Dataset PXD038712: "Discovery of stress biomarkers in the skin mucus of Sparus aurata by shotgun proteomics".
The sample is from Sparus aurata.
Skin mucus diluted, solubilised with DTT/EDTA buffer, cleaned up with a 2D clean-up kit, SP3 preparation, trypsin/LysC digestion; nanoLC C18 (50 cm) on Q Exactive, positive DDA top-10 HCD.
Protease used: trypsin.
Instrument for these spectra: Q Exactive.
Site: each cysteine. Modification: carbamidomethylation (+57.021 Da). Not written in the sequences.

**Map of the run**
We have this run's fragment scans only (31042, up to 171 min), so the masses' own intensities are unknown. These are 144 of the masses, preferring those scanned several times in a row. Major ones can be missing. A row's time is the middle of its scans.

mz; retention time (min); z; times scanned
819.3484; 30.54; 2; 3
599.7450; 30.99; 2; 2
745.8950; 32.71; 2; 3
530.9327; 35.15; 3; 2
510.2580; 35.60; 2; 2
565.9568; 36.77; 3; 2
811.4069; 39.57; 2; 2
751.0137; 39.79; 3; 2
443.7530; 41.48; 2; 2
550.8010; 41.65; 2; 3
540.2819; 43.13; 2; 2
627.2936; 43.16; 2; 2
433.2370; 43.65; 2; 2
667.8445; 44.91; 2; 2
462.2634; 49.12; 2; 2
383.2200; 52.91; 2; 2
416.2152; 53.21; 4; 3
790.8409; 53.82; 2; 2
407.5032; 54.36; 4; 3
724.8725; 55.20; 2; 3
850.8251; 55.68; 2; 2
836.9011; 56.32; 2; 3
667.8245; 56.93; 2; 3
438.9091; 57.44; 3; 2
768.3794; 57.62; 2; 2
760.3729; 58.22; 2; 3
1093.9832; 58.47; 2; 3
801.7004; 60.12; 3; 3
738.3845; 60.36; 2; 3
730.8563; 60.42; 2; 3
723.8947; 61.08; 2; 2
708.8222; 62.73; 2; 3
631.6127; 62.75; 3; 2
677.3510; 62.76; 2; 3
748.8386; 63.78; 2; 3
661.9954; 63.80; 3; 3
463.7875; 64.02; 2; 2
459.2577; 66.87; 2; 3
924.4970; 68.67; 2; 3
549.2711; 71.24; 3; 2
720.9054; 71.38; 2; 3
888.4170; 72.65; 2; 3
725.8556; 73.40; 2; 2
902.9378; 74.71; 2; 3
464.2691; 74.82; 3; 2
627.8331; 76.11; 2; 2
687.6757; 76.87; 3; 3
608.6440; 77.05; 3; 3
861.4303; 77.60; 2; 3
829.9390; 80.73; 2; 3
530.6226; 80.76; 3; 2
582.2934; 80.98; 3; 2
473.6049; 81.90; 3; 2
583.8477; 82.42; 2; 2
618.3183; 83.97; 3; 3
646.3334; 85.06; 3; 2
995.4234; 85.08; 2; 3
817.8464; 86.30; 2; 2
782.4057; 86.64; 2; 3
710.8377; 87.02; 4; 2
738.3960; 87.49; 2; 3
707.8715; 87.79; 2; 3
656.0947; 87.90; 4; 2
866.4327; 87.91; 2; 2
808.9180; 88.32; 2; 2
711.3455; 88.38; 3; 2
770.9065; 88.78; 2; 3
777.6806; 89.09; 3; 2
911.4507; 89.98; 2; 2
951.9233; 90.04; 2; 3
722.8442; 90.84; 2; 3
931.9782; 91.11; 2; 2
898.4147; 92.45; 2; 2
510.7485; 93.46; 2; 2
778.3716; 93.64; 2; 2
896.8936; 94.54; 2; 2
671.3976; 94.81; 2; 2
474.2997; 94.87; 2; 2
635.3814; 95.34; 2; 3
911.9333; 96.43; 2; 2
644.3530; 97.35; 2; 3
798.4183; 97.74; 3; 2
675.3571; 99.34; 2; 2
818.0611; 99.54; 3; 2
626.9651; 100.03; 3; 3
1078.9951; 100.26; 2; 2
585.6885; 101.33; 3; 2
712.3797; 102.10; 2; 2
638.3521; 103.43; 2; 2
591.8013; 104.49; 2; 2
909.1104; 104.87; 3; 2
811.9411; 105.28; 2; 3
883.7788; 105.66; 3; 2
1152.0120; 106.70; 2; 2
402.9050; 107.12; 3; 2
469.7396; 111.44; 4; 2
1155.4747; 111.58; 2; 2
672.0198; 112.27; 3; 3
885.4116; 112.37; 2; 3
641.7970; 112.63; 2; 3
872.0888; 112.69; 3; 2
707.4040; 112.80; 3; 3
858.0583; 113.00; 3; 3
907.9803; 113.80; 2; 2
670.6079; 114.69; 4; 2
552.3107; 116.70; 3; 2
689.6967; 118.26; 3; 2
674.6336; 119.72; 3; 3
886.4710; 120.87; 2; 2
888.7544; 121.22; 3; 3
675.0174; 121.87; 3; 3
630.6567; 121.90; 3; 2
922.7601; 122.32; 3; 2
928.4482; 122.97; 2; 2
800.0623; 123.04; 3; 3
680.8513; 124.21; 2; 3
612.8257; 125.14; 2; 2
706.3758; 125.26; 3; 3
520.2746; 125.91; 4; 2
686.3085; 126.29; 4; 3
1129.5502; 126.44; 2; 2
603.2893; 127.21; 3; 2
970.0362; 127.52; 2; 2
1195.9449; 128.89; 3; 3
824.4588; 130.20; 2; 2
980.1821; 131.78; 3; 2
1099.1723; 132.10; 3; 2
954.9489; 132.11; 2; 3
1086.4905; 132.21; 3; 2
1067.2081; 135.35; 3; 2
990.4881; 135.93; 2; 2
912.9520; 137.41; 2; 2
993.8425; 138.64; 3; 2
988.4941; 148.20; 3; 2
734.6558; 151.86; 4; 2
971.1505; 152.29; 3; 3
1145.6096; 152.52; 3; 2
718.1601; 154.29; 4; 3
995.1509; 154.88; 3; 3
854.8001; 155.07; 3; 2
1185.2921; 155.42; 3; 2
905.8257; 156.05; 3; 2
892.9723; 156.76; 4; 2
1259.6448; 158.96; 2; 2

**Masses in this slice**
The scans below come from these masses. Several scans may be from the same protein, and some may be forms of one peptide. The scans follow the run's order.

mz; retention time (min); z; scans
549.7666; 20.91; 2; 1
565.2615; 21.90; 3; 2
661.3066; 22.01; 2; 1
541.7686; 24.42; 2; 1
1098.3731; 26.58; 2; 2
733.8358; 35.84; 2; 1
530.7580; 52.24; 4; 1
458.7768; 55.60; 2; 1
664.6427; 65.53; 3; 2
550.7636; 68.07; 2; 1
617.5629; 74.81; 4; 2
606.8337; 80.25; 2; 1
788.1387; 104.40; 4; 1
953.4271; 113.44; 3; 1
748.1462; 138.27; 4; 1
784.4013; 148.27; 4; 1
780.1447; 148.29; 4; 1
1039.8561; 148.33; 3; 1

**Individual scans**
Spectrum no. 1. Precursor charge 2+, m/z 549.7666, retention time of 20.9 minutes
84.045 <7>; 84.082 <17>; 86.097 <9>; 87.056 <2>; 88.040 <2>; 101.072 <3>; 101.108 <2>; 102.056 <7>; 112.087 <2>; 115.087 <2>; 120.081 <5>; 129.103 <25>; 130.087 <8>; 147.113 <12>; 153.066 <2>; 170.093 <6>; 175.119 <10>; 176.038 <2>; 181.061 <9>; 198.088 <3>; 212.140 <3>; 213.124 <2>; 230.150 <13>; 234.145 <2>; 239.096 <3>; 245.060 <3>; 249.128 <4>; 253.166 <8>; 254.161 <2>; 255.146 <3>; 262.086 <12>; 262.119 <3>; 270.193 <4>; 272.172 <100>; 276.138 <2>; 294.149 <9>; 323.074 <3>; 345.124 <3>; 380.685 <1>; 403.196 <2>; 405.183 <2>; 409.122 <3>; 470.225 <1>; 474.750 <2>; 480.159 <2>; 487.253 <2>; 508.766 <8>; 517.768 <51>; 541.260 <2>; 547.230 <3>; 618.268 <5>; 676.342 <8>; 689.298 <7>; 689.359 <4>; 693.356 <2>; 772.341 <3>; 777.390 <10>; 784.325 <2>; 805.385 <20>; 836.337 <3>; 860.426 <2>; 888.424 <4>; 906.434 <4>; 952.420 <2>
Fragment assignments: {"147.11": "y1 +K", "294.15": "y2 +M[Oxidation]", "270.19": "b2 +IR", "676.34": "b5 +YDQ", "805.39": "b6 +E", "403.20": "b6++", "952.42": "b7 +M[Oxidation]", "129.10": "y1-H2O", "130.09": "y1-NH3", "230.15": "y2-CH4SO", "276.14": "y2-H2O", "405.18": "y3-H2O", "487.25": "y4-CH4SO", "253.17": "b2-NH3", "888.42": "b7-CH4SO", "777.39": "a6", "517.77": "precursor-CH4SO++", "84.05": "immonium E-H2O", "84.08": "immonium K-NH3", "86.10": "immonium L/I", "88.04": "immonium D", "101.07": "immonium Q", "101.11": "immonium K", "102.06": "immonium E", "112.09": "immonium R-NH3"}
Peptide: IRYDQEM[Oxidation]K
Reliability: very high, 99%
Source protein: High mobility group protein B2 (HMGB2, A0A671UQI4)
Looks chimeric with: NM[Oxidation]M[Oxidation]AACDPR [z=2] - y1 175.12, b2 262.09, y2 272.17, b3 409.12, b4 480.16, y4 547.23, y5 618.27, y7 836.34

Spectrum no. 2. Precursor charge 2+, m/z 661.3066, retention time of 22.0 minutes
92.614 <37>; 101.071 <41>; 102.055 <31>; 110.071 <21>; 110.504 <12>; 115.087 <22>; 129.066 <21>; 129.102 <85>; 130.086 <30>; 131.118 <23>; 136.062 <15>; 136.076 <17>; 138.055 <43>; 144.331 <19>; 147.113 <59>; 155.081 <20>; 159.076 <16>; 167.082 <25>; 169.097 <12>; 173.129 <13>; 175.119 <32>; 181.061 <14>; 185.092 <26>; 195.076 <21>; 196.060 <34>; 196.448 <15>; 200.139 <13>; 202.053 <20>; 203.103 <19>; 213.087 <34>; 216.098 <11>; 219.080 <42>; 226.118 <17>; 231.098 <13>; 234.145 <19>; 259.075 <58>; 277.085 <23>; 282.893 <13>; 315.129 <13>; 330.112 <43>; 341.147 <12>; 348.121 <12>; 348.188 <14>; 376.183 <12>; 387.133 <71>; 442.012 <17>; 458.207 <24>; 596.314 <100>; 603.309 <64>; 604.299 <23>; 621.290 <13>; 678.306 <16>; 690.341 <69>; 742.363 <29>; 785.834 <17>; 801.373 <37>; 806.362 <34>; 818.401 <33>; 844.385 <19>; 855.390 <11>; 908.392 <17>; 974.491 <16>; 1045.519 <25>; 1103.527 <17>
Fragment assignments: {"147.11": "y1 +K", "376.18": "y3 +ND", "604.30": "y5 +LD", "1103.53": "y10", "219.08": "b2 +AM[Oxidation]", "129.10": "y1-H2O", "130.09": "y1-NH3", "155.08": "b2-CH4SO", "101.07": "immonium Q"}
Peptide: AM[Oxidation]VSNAQLDNDK
Reliability: high, 90%
Source protein: Leucine-rich repeat flightless-interacting protein 2 (LRRFIP2, A0A671XM37)

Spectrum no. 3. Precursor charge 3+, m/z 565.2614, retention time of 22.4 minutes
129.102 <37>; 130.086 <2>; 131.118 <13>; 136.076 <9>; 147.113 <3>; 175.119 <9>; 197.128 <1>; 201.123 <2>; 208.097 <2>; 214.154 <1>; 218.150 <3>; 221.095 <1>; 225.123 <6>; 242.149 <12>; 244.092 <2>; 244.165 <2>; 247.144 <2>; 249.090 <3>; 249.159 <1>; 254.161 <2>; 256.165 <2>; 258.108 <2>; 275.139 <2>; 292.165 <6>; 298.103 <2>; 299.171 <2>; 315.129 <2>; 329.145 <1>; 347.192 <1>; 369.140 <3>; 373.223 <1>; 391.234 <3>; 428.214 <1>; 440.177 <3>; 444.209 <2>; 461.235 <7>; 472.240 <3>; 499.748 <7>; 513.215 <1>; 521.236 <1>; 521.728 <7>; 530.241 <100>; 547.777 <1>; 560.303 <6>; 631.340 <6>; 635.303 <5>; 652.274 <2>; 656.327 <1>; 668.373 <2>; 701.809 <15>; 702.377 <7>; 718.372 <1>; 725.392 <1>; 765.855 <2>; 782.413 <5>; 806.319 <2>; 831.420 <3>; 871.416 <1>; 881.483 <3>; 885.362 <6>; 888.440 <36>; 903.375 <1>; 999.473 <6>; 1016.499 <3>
Fragment assignments: {"175.12": "y1 +R", "806.32": "y6", "530.24": "y8++ +PR", "652.27": "y10++ +ED", "701.81": "y11++ +V", "765.86": "y12++ +K", "292.17": "b2 +YK", "391.23": "b3 +V", "635.30": "b5 +ED", "521.24": "y8-H2O++", "521.73": "y8-NH3++", "275.14": "b2-NH3", "373.22": "b3-H2O", "254.16": "internal PR", "472.24": "internal KVED", "136.08": "immonium Y"}
Peptide: YKVEDPRNQCNDR
Reliability: very high, 99%
Source protein: Transketolase (TKTL2, A0A671UQV0)
Looks chimeric with: IQGEAAVNEAK [z=2] - y1 147.11, y2 218.15, b2 242.15, b3 299.17, y3 347.19, b4 428.21, y4 461.24, y5 560.30, y6 631.34, y7 702.38, y8 831.42, y9 888.44, y10 1016.50

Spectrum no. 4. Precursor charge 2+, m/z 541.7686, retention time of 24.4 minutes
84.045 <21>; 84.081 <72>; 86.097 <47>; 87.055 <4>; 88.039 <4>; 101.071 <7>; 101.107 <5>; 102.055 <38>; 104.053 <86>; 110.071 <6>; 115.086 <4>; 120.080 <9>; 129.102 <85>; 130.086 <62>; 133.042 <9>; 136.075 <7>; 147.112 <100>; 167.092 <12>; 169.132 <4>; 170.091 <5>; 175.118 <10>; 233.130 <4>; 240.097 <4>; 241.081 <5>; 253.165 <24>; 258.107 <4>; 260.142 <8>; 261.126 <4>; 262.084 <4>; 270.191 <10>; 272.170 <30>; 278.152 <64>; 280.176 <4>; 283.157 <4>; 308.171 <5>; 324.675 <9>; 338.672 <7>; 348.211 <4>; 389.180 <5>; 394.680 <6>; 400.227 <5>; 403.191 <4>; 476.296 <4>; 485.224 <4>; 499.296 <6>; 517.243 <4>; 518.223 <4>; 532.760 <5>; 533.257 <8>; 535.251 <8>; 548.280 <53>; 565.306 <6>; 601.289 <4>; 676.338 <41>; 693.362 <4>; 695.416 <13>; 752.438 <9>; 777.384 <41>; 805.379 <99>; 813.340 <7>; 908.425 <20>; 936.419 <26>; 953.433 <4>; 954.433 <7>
Relative to scan 1, the neutral mass is about 16.00 Da lighter. The peaks in common include scan 1's b2, b5, b6, b6++ and y1. Moved by the same mass: that scan's b7 to 936.42, y2 to 278.15.
Fragment assignments: {"147.11": "y1 +K", "278.15": "y2 +M", "535.25": "y4 +QE", "813.34": "y6 +YD", "485.22": "y7++ +R", "270.19": "b2 +IR", "548.28": "b4 +YD", "676.34": "b5 +Q", "338.67": "b5++", "805.38": "b6 +E", "403.19": "b6++", "936.42": "b7 +M", "129.10": "y1-H2O", "130.09": "y1-NH3", "260.14": "y2-H2O", "261.13": "y2-NH3", "389.18": "y3-H2O", "517.24": "y4-H2O", "518.22": "y4-NH3", "253.17": "b2-NH3", "394.68": "b6-NH3++", "777.38": "a6", "908.43": "a7", "532.76": "precursor-H2O++", "533.26": "precursor-NH3++", "240.10": "internal QE-H2O", "258.11": "internal QE", "84.05": "immonium E-H2O", "84.08": "immonium K-NH3", "86.10": "immonium L/I", "88.04": "immonium D", "101.07": "immonium Q", "101.11": "immonium K", "102.06": "immonium E", "104.05": "immonium M", "136.08": "immonium Y"}
Peptide: IRYDQEMK
Reliability: very high, 99%
Source protein: High mobility group protein B2 (HMGB2, A0A671UQI4)

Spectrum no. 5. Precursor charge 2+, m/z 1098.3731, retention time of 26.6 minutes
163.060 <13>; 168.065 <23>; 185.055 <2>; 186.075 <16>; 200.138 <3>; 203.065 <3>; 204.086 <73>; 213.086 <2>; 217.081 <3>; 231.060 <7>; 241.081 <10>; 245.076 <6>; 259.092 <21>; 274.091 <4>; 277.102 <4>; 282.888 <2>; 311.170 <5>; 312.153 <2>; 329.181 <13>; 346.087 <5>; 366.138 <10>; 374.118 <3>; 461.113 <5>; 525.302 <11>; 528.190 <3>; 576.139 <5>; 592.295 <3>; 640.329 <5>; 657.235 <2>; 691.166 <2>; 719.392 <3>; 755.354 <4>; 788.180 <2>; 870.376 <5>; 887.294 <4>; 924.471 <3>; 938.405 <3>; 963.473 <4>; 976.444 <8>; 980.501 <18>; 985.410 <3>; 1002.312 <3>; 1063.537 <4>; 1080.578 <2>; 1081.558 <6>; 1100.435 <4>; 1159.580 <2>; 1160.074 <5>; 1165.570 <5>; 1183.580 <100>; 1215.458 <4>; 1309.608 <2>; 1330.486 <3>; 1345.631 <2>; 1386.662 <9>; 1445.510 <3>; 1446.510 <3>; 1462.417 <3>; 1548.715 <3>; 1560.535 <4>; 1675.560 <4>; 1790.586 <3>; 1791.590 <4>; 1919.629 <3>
Fragment assignments: {"277.10": "y2 +EE", "200.14": "b2 +KA", "329.18": "b3 +E", "525.30": "b5 +PV", "640.33": "b6 +D", "755.35": "b7 +D", "870.38": "b8 +D", "985.41": "b9 +D", "1100.44": "b10 +D", "1215.46": "b11 +D", "1330.49": "b12 +D", "1445.51": "b13 +D", "1560.54": "b14 +D", "1675.56": "b15 +D", "1790.59": "b16 +D", "1919.63": "b17 +E", "259.09": "y2-H2O", "311.17": "b3-H2O", "312.15": "b3-NH3", "657.24": "b12-NH3++", "887.29": "b16-NH3++", "346.09": "internal DDD", "374.12": "internal DEE", "461.11": "internal DDDD", "1446.51": "b13 isotope", "1791.59": "b16 isotope"}
Peptide: KAEPVDDDDDDDDDDDEEE
Reliability: very high, 99%
Source protein: High mobility group protein B2 (HMGB2, A0A671UQI4)

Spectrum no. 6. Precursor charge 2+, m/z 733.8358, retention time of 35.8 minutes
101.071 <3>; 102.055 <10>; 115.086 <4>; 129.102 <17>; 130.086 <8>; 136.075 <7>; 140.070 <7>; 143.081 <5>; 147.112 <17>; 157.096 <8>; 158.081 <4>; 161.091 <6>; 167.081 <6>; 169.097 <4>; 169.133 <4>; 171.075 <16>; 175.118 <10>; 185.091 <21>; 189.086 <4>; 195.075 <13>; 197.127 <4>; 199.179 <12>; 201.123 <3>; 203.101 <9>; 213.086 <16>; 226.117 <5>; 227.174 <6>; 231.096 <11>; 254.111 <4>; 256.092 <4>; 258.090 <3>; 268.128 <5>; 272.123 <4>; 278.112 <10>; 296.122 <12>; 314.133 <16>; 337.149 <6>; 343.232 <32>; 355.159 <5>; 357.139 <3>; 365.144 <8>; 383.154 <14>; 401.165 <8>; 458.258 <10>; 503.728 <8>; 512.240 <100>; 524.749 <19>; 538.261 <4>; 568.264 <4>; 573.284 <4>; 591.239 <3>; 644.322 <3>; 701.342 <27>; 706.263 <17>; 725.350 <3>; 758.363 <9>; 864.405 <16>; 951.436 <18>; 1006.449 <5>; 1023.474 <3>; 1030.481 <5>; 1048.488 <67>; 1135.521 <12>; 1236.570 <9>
Fragment assignments: {"147.11": "y1 +K", "343.23": "y3 +PV", "458.26": "y4 +D", "573.28": "y5 +D", "644.32": "y6 +A", "701.34": "y7 +G", "864.41": "y8 +Y", "951.44": "y9 +S", "1048.49": "y10 +P", "524.75": "y10++", "1135.52": "y11 +S", "568.26": "y11++", "1236.57": "y12 +T", "231.10": "b2 +ET", "129.10": "y1-H2O", "130.09": "y1-NH3", "1030.48": "y10-H2O", "213.09": "b2-H2O", "314.13": "b3-H2O", "401.17": "b4-H2O", "102.06": "a1", "203.10": "a2", "157.10": "internal SP-CO", "161.09": "internal TS-CO", "167.08": "internal SP-H2O", "169.13": "internal PV-CO", "171.08": "internal TS-H2O", "185.09": "internal SP", "189.09": "internal TS", "197.13": "internal PV", "254.11": "internal SPS-H2O", "272.12": "internal SPS", "591.24": "internal PSYGAD", "136.08": "immonium Y"}
Peptide: ETTSPSYGADDPVK
Reliability: very high, 99%
Source protein: Secernin 3 (SCRN3, A0A671YHA2)

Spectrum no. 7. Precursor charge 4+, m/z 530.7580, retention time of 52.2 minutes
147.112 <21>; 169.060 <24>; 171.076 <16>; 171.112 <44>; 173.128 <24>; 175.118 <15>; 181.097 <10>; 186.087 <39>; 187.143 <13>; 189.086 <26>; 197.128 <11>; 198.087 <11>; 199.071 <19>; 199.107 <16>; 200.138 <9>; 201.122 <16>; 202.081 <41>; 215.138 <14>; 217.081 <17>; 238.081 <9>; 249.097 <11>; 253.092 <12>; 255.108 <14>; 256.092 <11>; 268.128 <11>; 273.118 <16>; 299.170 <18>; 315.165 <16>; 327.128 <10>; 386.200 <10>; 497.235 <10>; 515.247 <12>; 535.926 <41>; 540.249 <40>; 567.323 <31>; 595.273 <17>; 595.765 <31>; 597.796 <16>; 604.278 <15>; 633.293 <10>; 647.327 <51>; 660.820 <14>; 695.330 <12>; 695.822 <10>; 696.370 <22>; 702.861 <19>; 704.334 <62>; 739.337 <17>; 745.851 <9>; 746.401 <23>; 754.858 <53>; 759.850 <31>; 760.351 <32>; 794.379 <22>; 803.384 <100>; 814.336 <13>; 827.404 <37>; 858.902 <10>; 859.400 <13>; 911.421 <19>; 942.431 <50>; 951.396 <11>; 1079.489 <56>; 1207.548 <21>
Fragment assignments: {"147.11": "y1 +K", "567.32": "y4 +TYR", "696.37": "y5 +E", "827.40": "y6 +M", "942.43": "y7 +D", "1079.49": "y8 +H", "540.25": "y8++", "1207.55": "y9 +Q", "604.28": "y9++", "660.82": "y10++ +L", "704.33": "y11++ +S", "754.86": "y12++ +T", "803.38": "y13++ +P", "535.93": "y13+++", "911.42": "y15++ +SE", "171.11": "b2 +LG", "299.17": "b3 +Q", "386.20": "b4 +S", "515.25": "b5 +E", "595.77": "y9-NH3++", "695.82": "y11-NH3++", "745.85": "y12-H2O++", "794.38": "y13-H2O++", "858.90": "y14-H2O++", "859.40": "y14-NH3++", "497.24": "b5-H2O", "595.27": "b6-NH3", "695.33": "b7-H2O", "171.08": "internal TS-H2O", "173.13": "internal SL-CO", "181.10": "internal PT-H2O", "186.09": "internal GQ", "189.09": "internal TS", "199.07": "internal SE-H2O", "199.11": "internal PT", "201.12": "internal SL", "217.08": "internal SE", "253.09": "internal HD", "255.11": "internal GQS-H2O", "273.12": "internal GQS"}
Peptide: LGQSEPTSLQHDMETYRK
Reliability: very high, 99%
Source protein: Transketolase (TKTL2, A0A671UQV0)

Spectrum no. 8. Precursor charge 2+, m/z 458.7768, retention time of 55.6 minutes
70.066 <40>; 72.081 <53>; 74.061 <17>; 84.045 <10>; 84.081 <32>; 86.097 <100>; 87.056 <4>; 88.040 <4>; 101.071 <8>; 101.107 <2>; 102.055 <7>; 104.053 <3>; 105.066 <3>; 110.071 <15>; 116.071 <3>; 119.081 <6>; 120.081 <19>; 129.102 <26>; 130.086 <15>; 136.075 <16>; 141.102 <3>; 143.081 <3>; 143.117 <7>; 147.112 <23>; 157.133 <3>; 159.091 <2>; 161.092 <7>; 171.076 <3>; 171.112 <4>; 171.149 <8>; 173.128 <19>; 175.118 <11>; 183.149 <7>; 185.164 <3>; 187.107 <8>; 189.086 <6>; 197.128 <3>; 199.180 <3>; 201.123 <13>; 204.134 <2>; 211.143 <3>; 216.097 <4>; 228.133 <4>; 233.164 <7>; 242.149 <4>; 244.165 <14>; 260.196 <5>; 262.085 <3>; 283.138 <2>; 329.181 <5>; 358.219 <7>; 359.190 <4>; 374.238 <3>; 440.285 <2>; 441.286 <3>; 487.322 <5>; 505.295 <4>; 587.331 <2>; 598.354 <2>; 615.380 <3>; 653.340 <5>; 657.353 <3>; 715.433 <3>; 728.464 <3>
Fragment assignments: {"147.11": "y1 +K", "260.20": "y2 +L", "374.24": "y3 +N", "487.32": "y4 +I", "244.17": "y4++", "615.38": "y5 +Q", "728.46": "y6 +L", "189.09": "b2 +TS", "657.35": "b6", "129.10": "y1-H2O", "130.09": "y1-NH3", "598.35": "y5-NH3", "171.08": "b2-H2O", "74.06": "a1", "161.09": "a2", "329.18": "internal SLQ", "84.05": "immonium Q-NH3", "84.08": "immonium K-NH3", "86.10": "immonium L/I", "87.06": "immonium N", "101.07": "immonium Q", "101.11": "immonium K"}
Peptide: TSLQINLK
Reliability: very high, 99%
Source protein: Zgc:152891 (zgc:152891, A0A671V080)

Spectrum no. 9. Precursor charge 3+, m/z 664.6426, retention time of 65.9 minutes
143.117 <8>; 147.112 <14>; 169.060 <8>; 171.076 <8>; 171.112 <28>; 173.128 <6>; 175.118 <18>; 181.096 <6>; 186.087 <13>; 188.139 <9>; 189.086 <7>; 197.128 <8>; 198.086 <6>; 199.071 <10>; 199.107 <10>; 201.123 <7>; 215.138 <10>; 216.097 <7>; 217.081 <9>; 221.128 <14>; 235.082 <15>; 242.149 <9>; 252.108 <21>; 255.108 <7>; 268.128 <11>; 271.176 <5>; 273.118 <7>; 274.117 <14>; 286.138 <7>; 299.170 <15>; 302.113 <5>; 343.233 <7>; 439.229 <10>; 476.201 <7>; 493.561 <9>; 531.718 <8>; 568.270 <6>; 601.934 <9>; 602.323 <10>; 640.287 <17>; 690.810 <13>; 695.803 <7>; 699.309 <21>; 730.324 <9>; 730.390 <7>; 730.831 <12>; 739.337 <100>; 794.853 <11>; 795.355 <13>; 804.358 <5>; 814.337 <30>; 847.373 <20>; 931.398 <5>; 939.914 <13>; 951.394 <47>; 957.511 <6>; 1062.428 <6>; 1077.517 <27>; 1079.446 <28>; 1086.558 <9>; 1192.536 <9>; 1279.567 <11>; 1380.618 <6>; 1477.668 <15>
Compared with scan 7, this peptide measures about 128.10 Da lighter. Shared peaks include that scan's b2 and b3. Shifted by that mass: scan 7's y4 to 439.23 (y3 here), y5 to 568.27 (y4 here), y6 to 699.31 (y5 here), y7 to 814.34 (y6 here), y8 to 951.39 (y7 here).
Fragment assignments: {"175.12": "y1 +R", "439.23": "y3 +TY", "568.27": "y4 +E", "699.31": "y5 +M", "814.34": "y6 +D", "951.39": "y7 +H", "476.20": "y7++", "1079.45": "y8 +Q", "1192.54": "y9 +L", "1279.57": "y10 +S", "640.29": "y10++", "1380.62": "y11 +T", "690.81": "y11++", "1477.67": "y12 +P", "739.34": "y12++", "847.37": "y14++ +SE", "939.91": "y16++ +GQ", "171.11": "b2 +LG", "299.17": "b3 +Q", "1062.43": "y8-NH3", "531.72": "y8-NH3++", "730.83": "y12-NH3++", "794.85": "y13-H2O++", "931.40": "y16-NH3++", "143.12": "a2", "271.18": "a3", "171.08": "internal TS-H2O", "173.13": "internal SL-CO", "181.10": "internal PT-H2O", "186.09": "internal GQ", "189.09": "internal TS", "198.09": "internal QS-H2O", "199.07": "internal SE-H2O", "199.11": "internal PT", "201.12": "internal SL", "216.10": "internal QS", "217.08": "internal SE", "242.15": "internal LQ", "255.11": "internal GQS-H2O", "268.13": "internal PTS-H2O", "273.12": "internal GQS", "286.14": "internal PTS", "795.36": "y13-H2O++ isotope"}
Peptide: LGQSEPTSLQHDMETYR
Reliability: very high, 99%
Source protein: Transketolase (TKTL2, A0A671UQV0)

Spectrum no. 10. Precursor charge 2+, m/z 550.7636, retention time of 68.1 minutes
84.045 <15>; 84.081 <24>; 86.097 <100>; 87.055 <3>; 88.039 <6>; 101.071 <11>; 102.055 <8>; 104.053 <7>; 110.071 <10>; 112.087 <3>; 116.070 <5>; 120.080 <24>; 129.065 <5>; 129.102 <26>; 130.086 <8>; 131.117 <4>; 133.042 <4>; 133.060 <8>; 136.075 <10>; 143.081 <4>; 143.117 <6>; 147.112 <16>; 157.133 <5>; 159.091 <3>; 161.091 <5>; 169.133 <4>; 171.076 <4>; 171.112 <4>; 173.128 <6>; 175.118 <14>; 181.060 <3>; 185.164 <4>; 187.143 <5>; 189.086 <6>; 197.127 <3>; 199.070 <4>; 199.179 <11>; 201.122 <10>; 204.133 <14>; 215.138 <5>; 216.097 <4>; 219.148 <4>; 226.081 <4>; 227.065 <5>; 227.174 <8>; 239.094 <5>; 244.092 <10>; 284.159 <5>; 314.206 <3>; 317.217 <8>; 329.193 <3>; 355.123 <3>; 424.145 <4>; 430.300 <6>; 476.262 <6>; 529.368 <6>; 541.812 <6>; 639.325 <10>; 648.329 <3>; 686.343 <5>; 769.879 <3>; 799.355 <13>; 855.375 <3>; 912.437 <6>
Fragment assignments: {"175.12": "y1 +R", "476.26": "y4 +GML", "639.33": "y5 +Y", "799.36": "y6 +C", "912.44": "y7 +L", "189.09": "b2 +ST", "171.08": "b2-H2O", "284.16": "b3-H2O", "161.09": "a2", "86.10": "immonium L/I", "104.05": "immonium M", "112.09": "immonium R-NH3", "133.04": "immonium C(cam)", "136.08": "immonium Y"}
Peptide: STLCYGMLR
Reliability: very high, 99%
Source protein: THUMP domain containing 3 (THUMPD3, A0A671U1V2)

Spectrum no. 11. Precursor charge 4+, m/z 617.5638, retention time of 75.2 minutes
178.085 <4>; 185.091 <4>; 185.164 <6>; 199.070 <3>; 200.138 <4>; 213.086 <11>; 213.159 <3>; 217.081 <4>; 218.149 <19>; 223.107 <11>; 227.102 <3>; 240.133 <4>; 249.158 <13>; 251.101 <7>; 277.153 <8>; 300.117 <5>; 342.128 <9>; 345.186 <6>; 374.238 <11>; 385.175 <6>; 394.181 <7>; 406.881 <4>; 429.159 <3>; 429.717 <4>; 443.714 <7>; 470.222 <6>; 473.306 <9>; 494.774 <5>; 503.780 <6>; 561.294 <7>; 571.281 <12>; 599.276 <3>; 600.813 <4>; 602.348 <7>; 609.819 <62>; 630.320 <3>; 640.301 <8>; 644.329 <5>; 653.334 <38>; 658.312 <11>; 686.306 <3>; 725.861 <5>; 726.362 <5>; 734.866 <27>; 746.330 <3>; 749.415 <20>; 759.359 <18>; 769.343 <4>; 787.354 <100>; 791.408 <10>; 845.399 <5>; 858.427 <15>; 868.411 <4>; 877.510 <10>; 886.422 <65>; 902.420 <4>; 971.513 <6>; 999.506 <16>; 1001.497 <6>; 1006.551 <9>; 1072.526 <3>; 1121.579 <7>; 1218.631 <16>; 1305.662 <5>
Fragment assignments: {"218.15": "y2 +AK", "374.24": "y4 +GV", "473.31": "y5 +V", "602.35": "y6 +E", "749.42": "y7 +F", "877.51": "y8 +K", "1006.55": "y9 +E", "503.78": "y9++", "1121.58": "y10 +D", "561.29": "y10++", "1218.63": "y11 +P", "609.82": "y11++", "406.88": "y11+++", "1305.66": "y12 +S", "653.33": "y12++", "734.87": "y13++ +Y", "791.41": "y14++ +I", "345.19": "b3 +TSR", "571.28": "b5 +PE", "658.31": "b6 +S", "787.35": "b7 +E", "394.18": "b7++", "886.42": "b8 +V", "443.71": "b8++", "999.51": "b9 +I", "200.14": "y2-H2O", "494.77": "y9-H2O++", "600.81": "y11-H2O++", "644.33": "y12-H2O++", "725.86": "y13-H2O++", "640.30": "b6-H2O", "769.34": "b7-H2O", "385.18": "b7-H2O++", "868.41": "b8-H2O", "630.32": "a6", "759.36": "a7", "858.43": "a8", "971.51": "a9", "185.09": "internal SP", "185.16": "internal VI-CO", "199.07": "internal ES-H2O", "213.09": "internal PD", "213.16": "internal VI", "217.08": "internal ES", "223.11": "internal YS-CO", "227.10": "internal PE", "249.16": "internal IY-CO", "251.10": "internal YS", "277.15": "internal IY", "300.12": "internal SPD", "342.13": "internal PDE", "429.16": "internal SPDE", "470.22": "internal PDEK", "746.33": "internal PDEKFE", "726.36": "y13-H2O++ isotope"}
Peptide: TSRPESEVIYSPDEKFEVGVAK
Reliability: very high, 99%
Source protein: Transketolase (TKTL2, A0A671UQV0)

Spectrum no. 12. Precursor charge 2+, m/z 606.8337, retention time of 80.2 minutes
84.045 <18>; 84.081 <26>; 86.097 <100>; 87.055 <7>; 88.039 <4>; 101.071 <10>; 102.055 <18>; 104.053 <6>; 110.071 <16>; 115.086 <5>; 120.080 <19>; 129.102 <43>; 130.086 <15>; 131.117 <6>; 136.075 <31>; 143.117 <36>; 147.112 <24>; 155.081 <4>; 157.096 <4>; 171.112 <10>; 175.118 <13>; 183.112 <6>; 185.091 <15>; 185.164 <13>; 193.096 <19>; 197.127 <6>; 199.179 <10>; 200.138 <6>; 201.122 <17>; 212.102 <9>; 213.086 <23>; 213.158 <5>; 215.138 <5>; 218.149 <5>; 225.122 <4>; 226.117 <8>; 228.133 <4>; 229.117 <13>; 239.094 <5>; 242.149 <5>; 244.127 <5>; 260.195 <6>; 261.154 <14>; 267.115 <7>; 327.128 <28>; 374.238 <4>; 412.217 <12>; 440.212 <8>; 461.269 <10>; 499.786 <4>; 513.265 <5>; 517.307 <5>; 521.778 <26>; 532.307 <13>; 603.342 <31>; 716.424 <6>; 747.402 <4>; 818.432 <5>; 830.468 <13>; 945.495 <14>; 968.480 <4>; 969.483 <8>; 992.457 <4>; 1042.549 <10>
Fragment assignments: {"147.11": "y1 +K", "261.15": "y2 +N", "374.24": "y3 +L", "461.27": "y4 +S", "532.31": "y5 +A", "603.34": "y6 +A", "716.42": "y7 +I", "830.47": "y8 +N", "945.50": "y9 +D", "1042.55": "y10 +P", "521.78": "y10++", "171.11": "b2 +GL", "129.10": "y1-H2O", "130.09": "y1-NH3", "244.13": "y2-NH3", "513.27": "y10-NH3++", "143.12": "a2", "327.13": "internal PDN", "440.21": "internal LPDN", "84.08": "immonium K-NH3", "86.10": "immonium L/I", "87.06": "immonium N", "88.04": "immonium D"}
Peptide: GLPDNIAASLNK
Reliability: very high, 99%
Source protein: UTP--glucose-1-phosphate uridylyltransferase (UGP2, A0A671WT44)

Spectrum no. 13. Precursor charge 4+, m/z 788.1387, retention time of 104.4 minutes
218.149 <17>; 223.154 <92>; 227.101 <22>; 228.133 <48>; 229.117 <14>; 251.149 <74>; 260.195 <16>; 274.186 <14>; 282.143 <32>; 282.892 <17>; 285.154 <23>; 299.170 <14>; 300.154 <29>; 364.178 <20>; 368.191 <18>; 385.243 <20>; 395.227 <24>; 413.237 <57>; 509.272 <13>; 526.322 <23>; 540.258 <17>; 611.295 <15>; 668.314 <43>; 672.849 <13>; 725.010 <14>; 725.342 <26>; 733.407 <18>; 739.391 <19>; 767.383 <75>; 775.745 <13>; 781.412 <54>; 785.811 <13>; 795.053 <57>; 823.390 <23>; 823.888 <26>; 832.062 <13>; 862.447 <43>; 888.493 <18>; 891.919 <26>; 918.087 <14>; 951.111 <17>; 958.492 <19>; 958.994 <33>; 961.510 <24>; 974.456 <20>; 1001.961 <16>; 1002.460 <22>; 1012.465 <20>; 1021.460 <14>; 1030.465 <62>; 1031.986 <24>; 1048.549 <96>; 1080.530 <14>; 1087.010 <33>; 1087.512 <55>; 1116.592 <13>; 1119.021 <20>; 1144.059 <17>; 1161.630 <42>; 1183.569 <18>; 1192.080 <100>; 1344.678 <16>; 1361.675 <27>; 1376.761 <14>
Fragment assignments: {"218.15": "y2 +AK", "1344.68": "y12", "672.85": "y12++", "823.39": "y15++ +GED", "891.92": "y16++ +H", "1001.96": "y18++ +GY", "1030.47": "y19++ +G", "1087.01": "y20++ +I", "725.01": "y20+++", "1192.08": "y22++ +PI", "795.05": "y22+++", "251.15": "b2 +HI", "540.26": "b5 +MSA", "611.30": "b6 +A", "668.31": "b7 +G", "767.38": "b8 +V", "1021.46": "y19-H2O++", "1183.57": "y22-NH3++", "364.18": "b3-H2O", "1002.46": "b20-NH3++", "223.15": "a2", "739.39": "a8", "228.13": "internal AGV", "299.17": "internal AAGV", "725.34": "y20+++ isotope", "823.89": "y15++ isotope", "1087.51": "y20++ isotope"}
Peptide: HIMSAAGVPIIGGYHGEDQSNERLQAEAAK
Reliability: high, 90%
Source protein: Methylcrotonoyl-CoA carboxylase subunit alpha, mitochondrial (MCCC1, A0A671UIY4)

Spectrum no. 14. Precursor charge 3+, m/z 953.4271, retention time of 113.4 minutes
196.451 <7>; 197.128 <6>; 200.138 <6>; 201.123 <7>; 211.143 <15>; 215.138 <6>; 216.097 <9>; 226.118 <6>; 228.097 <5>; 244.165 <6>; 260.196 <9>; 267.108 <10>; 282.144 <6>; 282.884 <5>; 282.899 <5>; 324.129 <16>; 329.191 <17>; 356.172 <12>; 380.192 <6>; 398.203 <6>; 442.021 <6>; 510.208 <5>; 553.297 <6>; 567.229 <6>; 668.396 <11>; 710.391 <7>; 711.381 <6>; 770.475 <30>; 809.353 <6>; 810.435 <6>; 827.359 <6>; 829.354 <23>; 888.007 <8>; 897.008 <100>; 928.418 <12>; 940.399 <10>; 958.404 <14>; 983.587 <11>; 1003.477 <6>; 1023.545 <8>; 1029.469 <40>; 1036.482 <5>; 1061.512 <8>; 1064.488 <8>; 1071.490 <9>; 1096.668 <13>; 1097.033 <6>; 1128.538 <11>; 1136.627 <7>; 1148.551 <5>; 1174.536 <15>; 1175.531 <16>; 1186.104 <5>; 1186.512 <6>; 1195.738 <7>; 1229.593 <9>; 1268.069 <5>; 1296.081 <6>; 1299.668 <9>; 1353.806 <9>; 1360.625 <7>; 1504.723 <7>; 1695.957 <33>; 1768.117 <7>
Fragment assignments: {"260.20": "y2 +IK", "829.35": "y6", "928.42": "y7 +V", "1029.47": "y8 +T", "1128.54": "y9 +V", "1229.59": "y10 +T", "356.17": "b3 +FAH"}
Peptide: FAHPSDSPMIDTTDNTVTVCMDYIK
Reliability: high, 90%
Source protein: Muscleblind like splicing regulator 2 (MBNL2, A0A671VZQ3)

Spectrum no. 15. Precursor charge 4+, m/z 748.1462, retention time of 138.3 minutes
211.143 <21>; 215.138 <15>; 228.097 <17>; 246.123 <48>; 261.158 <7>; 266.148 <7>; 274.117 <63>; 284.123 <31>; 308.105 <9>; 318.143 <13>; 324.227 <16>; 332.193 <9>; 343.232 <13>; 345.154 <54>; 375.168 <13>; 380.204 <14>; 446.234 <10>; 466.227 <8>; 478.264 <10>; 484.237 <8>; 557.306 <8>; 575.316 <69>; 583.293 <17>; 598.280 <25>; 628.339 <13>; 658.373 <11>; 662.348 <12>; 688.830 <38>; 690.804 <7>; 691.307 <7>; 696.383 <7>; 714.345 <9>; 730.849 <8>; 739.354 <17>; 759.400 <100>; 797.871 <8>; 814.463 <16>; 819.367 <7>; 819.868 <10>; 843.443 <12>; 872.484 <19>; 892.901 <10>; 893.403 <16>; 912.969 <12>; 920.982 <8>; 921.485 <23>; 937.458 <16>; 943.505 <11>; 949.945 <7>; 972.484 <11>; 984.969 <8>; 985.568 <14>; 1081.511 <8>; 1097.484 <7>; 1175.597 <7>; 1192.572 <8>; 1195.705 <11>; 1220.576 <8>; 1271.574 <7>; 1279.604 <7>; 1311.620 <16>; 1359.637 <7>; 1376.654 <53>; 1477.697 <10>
Fragment assignments: {"478.26": "y4", "575.32": "y5 +P", "662.35": "y6 +S", "759.40": "y7 +P", "380.20": "y7++", "872.48": "y8 +L", "985.57": "y9 +L", "1195.71": "y11 +PI", "215.14": "b2 +TL", "375.17": "b3 +C", "714.35": "b6 +PEL", "1311.62": "b12", "797.87": "b15++ +PAD", "921.49": "b8-H2O", "937.46": "b18-H2O++", "266.15": "internal PPA", "284.12": "internal PAD", "324.23": "internal PIL", "484.24": "internal PADLS", "598.28": "internal PKDDAA"}
Peptide: TLCPELPKDDAAPADLSPILLPSPPAYK
Reliability: high, 90%
Source protein: Transketolase (TKTL2, A0A671UQV0)

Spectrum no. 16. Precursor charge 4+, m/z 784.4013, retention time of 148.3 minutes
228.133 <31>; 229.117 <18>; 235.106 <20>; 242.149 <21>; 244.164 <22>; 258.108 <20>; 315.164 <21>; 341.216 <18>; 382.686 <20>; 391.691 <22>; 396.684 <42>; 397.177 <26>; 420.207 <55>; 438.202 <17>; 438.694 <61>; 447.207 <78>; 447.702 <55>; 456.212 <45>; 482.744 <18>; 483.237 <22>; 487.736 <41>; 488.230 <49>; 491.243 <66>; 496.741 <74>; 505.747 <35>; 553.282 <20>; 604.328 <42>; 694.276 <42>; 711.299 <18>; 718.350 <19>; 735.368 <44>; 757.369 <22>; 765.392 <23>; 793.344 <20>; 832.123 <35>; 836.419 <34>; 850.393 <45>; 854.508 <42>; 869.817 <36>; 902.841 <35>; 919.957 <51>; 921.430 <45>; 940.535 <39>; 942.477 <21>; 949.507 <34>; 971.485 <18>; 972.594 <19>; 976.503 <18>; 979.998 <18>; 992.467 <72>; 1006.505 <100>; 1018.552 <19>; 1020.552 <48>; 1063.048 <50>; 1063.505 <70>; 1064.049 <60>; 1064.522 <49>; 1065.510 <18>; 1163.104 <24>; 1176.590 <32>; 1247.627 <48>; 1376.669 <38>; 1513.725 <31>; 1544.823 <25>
Fragment assignments: {"420.21": "y4", "491.24": "y5 +A", "604.33": "y6 +L", "735.37": "y7 +M", "850.39": "y8 +D", "921.43": "y9 +A", "992.47": "y10 +A", "496.74": "y10++", "1063.51": "y11 +A", "1176.59": "y12 +L", "1247.63": "y13 +A", "1376.67": "y14 +E", "1513.73": "y15 +H", "757.37": "y15++", "942.48": "y19++", "1006.51": "y21++ +GA", "1063.05": "y22++ +I", "1163.10": "y24++ +TV", "711.30": "b6", "456.21": "b8++ +VT", "505.75": "b9++ +V", "980.00": "b19++", "315.16": "y3-H2O", "487.74": "y10-H2O++", "488.23": "y10-NH3++", "694.28": "b6-NH3", "793.34": "b7-NH3", "396.68": "b7-H2O++", "397.18": "b7-NH3++", "447.21": "b8-H2O++", "447.70": "b8-NH3++", "553.28": "b10-H2O++", "971.49": "b19-NH3++", "228.13": "internal AGV", "242.15": "internal IGA", "258.11": "internal AAD", "341.22": "internal VIGA"}
Peptide: QSDKDHVTVIGAGVTLHEALAAADMLASEGK
Reliability: very high, 99%
Source protein: Transketolase (TKTL2, A0A671UQV0)

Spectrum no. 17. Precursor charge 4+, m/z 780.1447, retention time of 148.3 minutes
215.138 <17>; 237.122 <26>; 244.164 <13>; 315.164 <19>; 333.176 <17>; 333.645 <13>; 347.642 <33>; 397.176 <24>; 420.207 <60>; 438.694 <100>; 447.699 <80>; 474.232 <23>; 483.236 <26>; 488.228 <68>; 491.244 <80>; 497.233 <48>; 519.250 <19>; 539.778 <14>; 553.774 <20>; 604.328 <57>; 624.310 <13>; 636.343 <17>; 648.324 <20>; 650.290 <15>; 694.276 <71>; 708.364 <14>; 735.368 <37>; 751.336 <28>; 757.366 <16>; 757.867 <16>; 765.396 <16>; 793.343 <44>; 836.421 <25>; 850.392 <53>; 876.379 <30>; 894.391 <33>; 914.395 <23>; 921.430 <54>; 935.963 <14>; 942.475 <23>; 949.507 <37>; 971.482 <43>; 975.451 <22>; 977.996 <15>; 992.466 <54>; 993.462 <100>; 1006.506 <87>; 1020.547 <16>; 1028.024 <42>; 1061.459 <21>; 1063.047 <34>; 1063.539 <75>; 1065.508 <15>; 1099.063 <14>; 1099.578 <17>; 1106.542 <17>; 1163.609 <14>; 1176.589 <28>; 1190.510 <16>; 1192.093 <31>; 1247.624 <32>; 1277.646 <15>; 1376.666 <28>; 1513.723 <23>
Relative to scan 16, the neutral mass is about 17.03 Da lighter. Shared peaks include that scan's y12, y13, y14, y15, y15++, y19++, y21++ and y22++. Moved by the same mass, divided by the ion's charge: scan 16's b6 to 694.28, b8++ to 447.70, b9++ to 497.23, b19++ to 971.48.
Fragment assignments: {"333.18": "y3 +EGK", "420.21": "y4 +S", "491.24": "y5 +A", "604.33": "y6 +L", "735.37": "y7 +M", "850.39": "y8 +D", "921.43": "y9 +A", "992.47": "y10 +A", "1176.59": "y12 +LA", "1247.62": "y13 +A", "624.31": "y13++", "1376.67": "y14 +E", "1513.72": "y15 +H", "757.37": "y15++", "942.48": "y19++", "978.00": "y20++ +A", "1006.51": "y21++ +G", "1063.05": "y22++ +I", "694.28": "b6", "347.64": "b6++", "793.34": "b7 +V", "397.18": "b7++", "894.39": "b8 +T", "447.70": "b8++", "993.46": "b9 +V", "497.23": "b9++", "1106.54": "b10 +I", "553.77": "b10++", "935.96": "b18++", "971.48": "b19++ +A", "1028.02": "b20++ +L", "1063.54": "b21++ +A", "1099.06": "b22++ +A", "1192.09": "b24++ +AD", "315.16": "y3-H2O", "237.12": "y5-H2O++", "876.38": "b8-H2O", "438.69": "b8-H2O++", "975.45": "b9-H2O", "488.23": "b9-H2O++", "215.14": "internal TL", "757.87": "y15++ isotope"}
Peptide: [Gln->pyro-Glu]-QSDKDHVTVIGAGVTLHEALAAADMLASEGK
Reliability: very high, 99%
Source protein: Transketolase (TKTL2, A0A671UQV0)

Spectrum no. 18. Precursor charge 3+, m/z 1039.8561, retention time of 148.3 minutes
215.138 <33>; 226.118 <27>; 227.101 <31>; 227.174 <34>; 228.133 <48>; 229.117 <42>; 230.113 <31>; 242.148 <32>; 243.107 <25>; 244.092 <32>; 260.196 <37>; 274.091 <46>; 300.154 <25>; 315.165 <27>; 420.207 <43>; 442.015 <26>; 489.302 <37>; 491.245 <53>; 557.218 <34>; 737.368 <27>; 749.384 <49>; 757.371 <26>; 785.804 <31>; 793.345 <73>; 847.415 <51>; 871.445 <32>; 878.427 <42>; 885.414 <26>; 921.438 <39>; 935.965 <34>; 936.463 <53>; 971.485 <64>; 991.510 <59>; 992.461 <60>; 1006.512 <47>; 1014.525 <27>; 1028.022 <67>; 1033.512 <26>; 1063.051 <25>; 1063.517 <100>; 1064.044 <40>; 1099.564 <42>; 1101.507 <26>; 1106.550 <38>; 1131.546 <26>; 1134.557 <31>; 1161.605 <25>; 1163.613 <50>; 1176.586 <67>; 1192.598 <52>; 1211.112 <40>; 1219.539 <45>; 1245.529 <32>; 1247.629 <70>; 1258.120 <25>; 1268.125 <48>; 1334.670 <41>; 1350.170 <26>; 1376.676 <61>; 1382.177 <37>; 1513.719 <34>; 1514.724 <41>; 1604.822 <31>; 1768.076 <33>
The same neutral mass as scan 17, in a different charge state and at about the same time. Shared peaks include scan 17's y10, y12, y13, y14, y15, y15++, y21++ and y22++.
Fragment assignments: {"420.21": "y4", "491.25": "y5 +A", "921.44": "y9", "992.46": "y10 +A", "1063.52": "y11 +A", "1176.59": "y12 +L", "1247.63": "y13 +A", "1376.68": "y14 +E", "1513.72": "y15 +H", "757.37": "y15++", "1006.51": "y21++", "1063.05": "y22++ +I", "557.22": "b5", "793.35": "b7 +HV", "1106.55": "b10 +TVI", "1604.82": "b16", "871.45": "b17++ +H", "935.97": "b18++ +E", "971.49": "b19++ +A", "1028.02": "b20++ +L", "315.17": "y3-H2O", "737.37": "b15-H2O++", "215.14": "internal TL", "228.13": "internal AGV", "242.15": "internal IGA", "936.46": "b18++ isotope", "1514.72": "y15 isotope"}
Peptide: [Gln->pyro-Glu]-QSDKDHVTVIGAGVTLHEALAAADMLASEGK
Reliability: high, 90%
Source protein: Transketolase (TKTL2, A0A671UQV0)

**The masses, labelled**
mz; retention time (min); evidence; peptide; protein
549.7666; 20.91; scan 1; IRYDQEM[Oxidation]K; HMGB2
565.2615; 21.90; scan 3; YKVEDPRNQCNDR; TKTL2
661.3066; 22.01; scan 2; AM[Oxidation]VSNAQLDNDK; LRRFIP2
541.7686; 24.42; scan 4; IRYDQEMK; HMGB2
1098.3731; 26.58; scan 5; KAEPVDDDDDDDDDDDEEE; HMGB2
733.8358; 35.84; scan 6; ETTSPSYGADDPVK; SCRN3
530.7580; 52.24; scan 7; LGQSEPTSLQHDMETYRK; TKTL2
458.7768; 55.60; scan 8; TSLQINLK; Zgc:152891 (A0A671V080)
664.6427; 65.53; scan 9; LGQSEPTSLQHDMETYR; TKTL2
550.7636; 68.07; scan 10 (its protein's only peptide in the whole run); STLCYGMLR; THUMPD3 (rests on one peptide)
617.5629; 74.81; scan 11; TSRPESEVIYSPDEKFEVGVAK; TKTL2
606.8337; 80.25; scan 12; GLPDNIAASLNK; UGP2
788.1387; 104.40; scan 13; HIMSAAGVPIIGGYHGEDQSNERLQAEAAK; MCCC1
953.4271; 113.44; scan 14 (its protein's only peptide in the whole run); FAHPSDSPMIDTTDNTVTVCMDYIK; MBNL2 (rests on one peptide)
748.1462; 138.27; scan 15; TLCPELPKDDAAPADLSPILLPSPPAYK; TKTL2
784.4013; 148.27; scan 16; QSDKDHVTVIGAGVTLHEALAAADMLASEGK; TKTL2
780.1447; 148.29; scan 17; [Gln->pyro-Glu]-QSDKDHVTVIGAGVTLHEALAAADMLASEGK; TKTL2
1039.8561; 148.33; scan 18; [Gln->pyro-Glu]-QSDKDHVTVIGAGVTLHEALAAADMLASEGK; TKTL2

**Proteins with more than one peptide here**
- Scans 1, 4 and 5: 2 peptides of High mobility group protein B2 (HMGB2, A0A671UQI4). These scans cover residues 68-75 and 186-204 of its 216 residues.
- Scans 3, 7, 9, 11, 15, 16, 17 and 18: 6 peptides of Transketolase (TKTL2, A0A671UQV0). These scans cover residues 58-70, 187-204, 287-314, 476-497 and 501-531 of its 626 residues.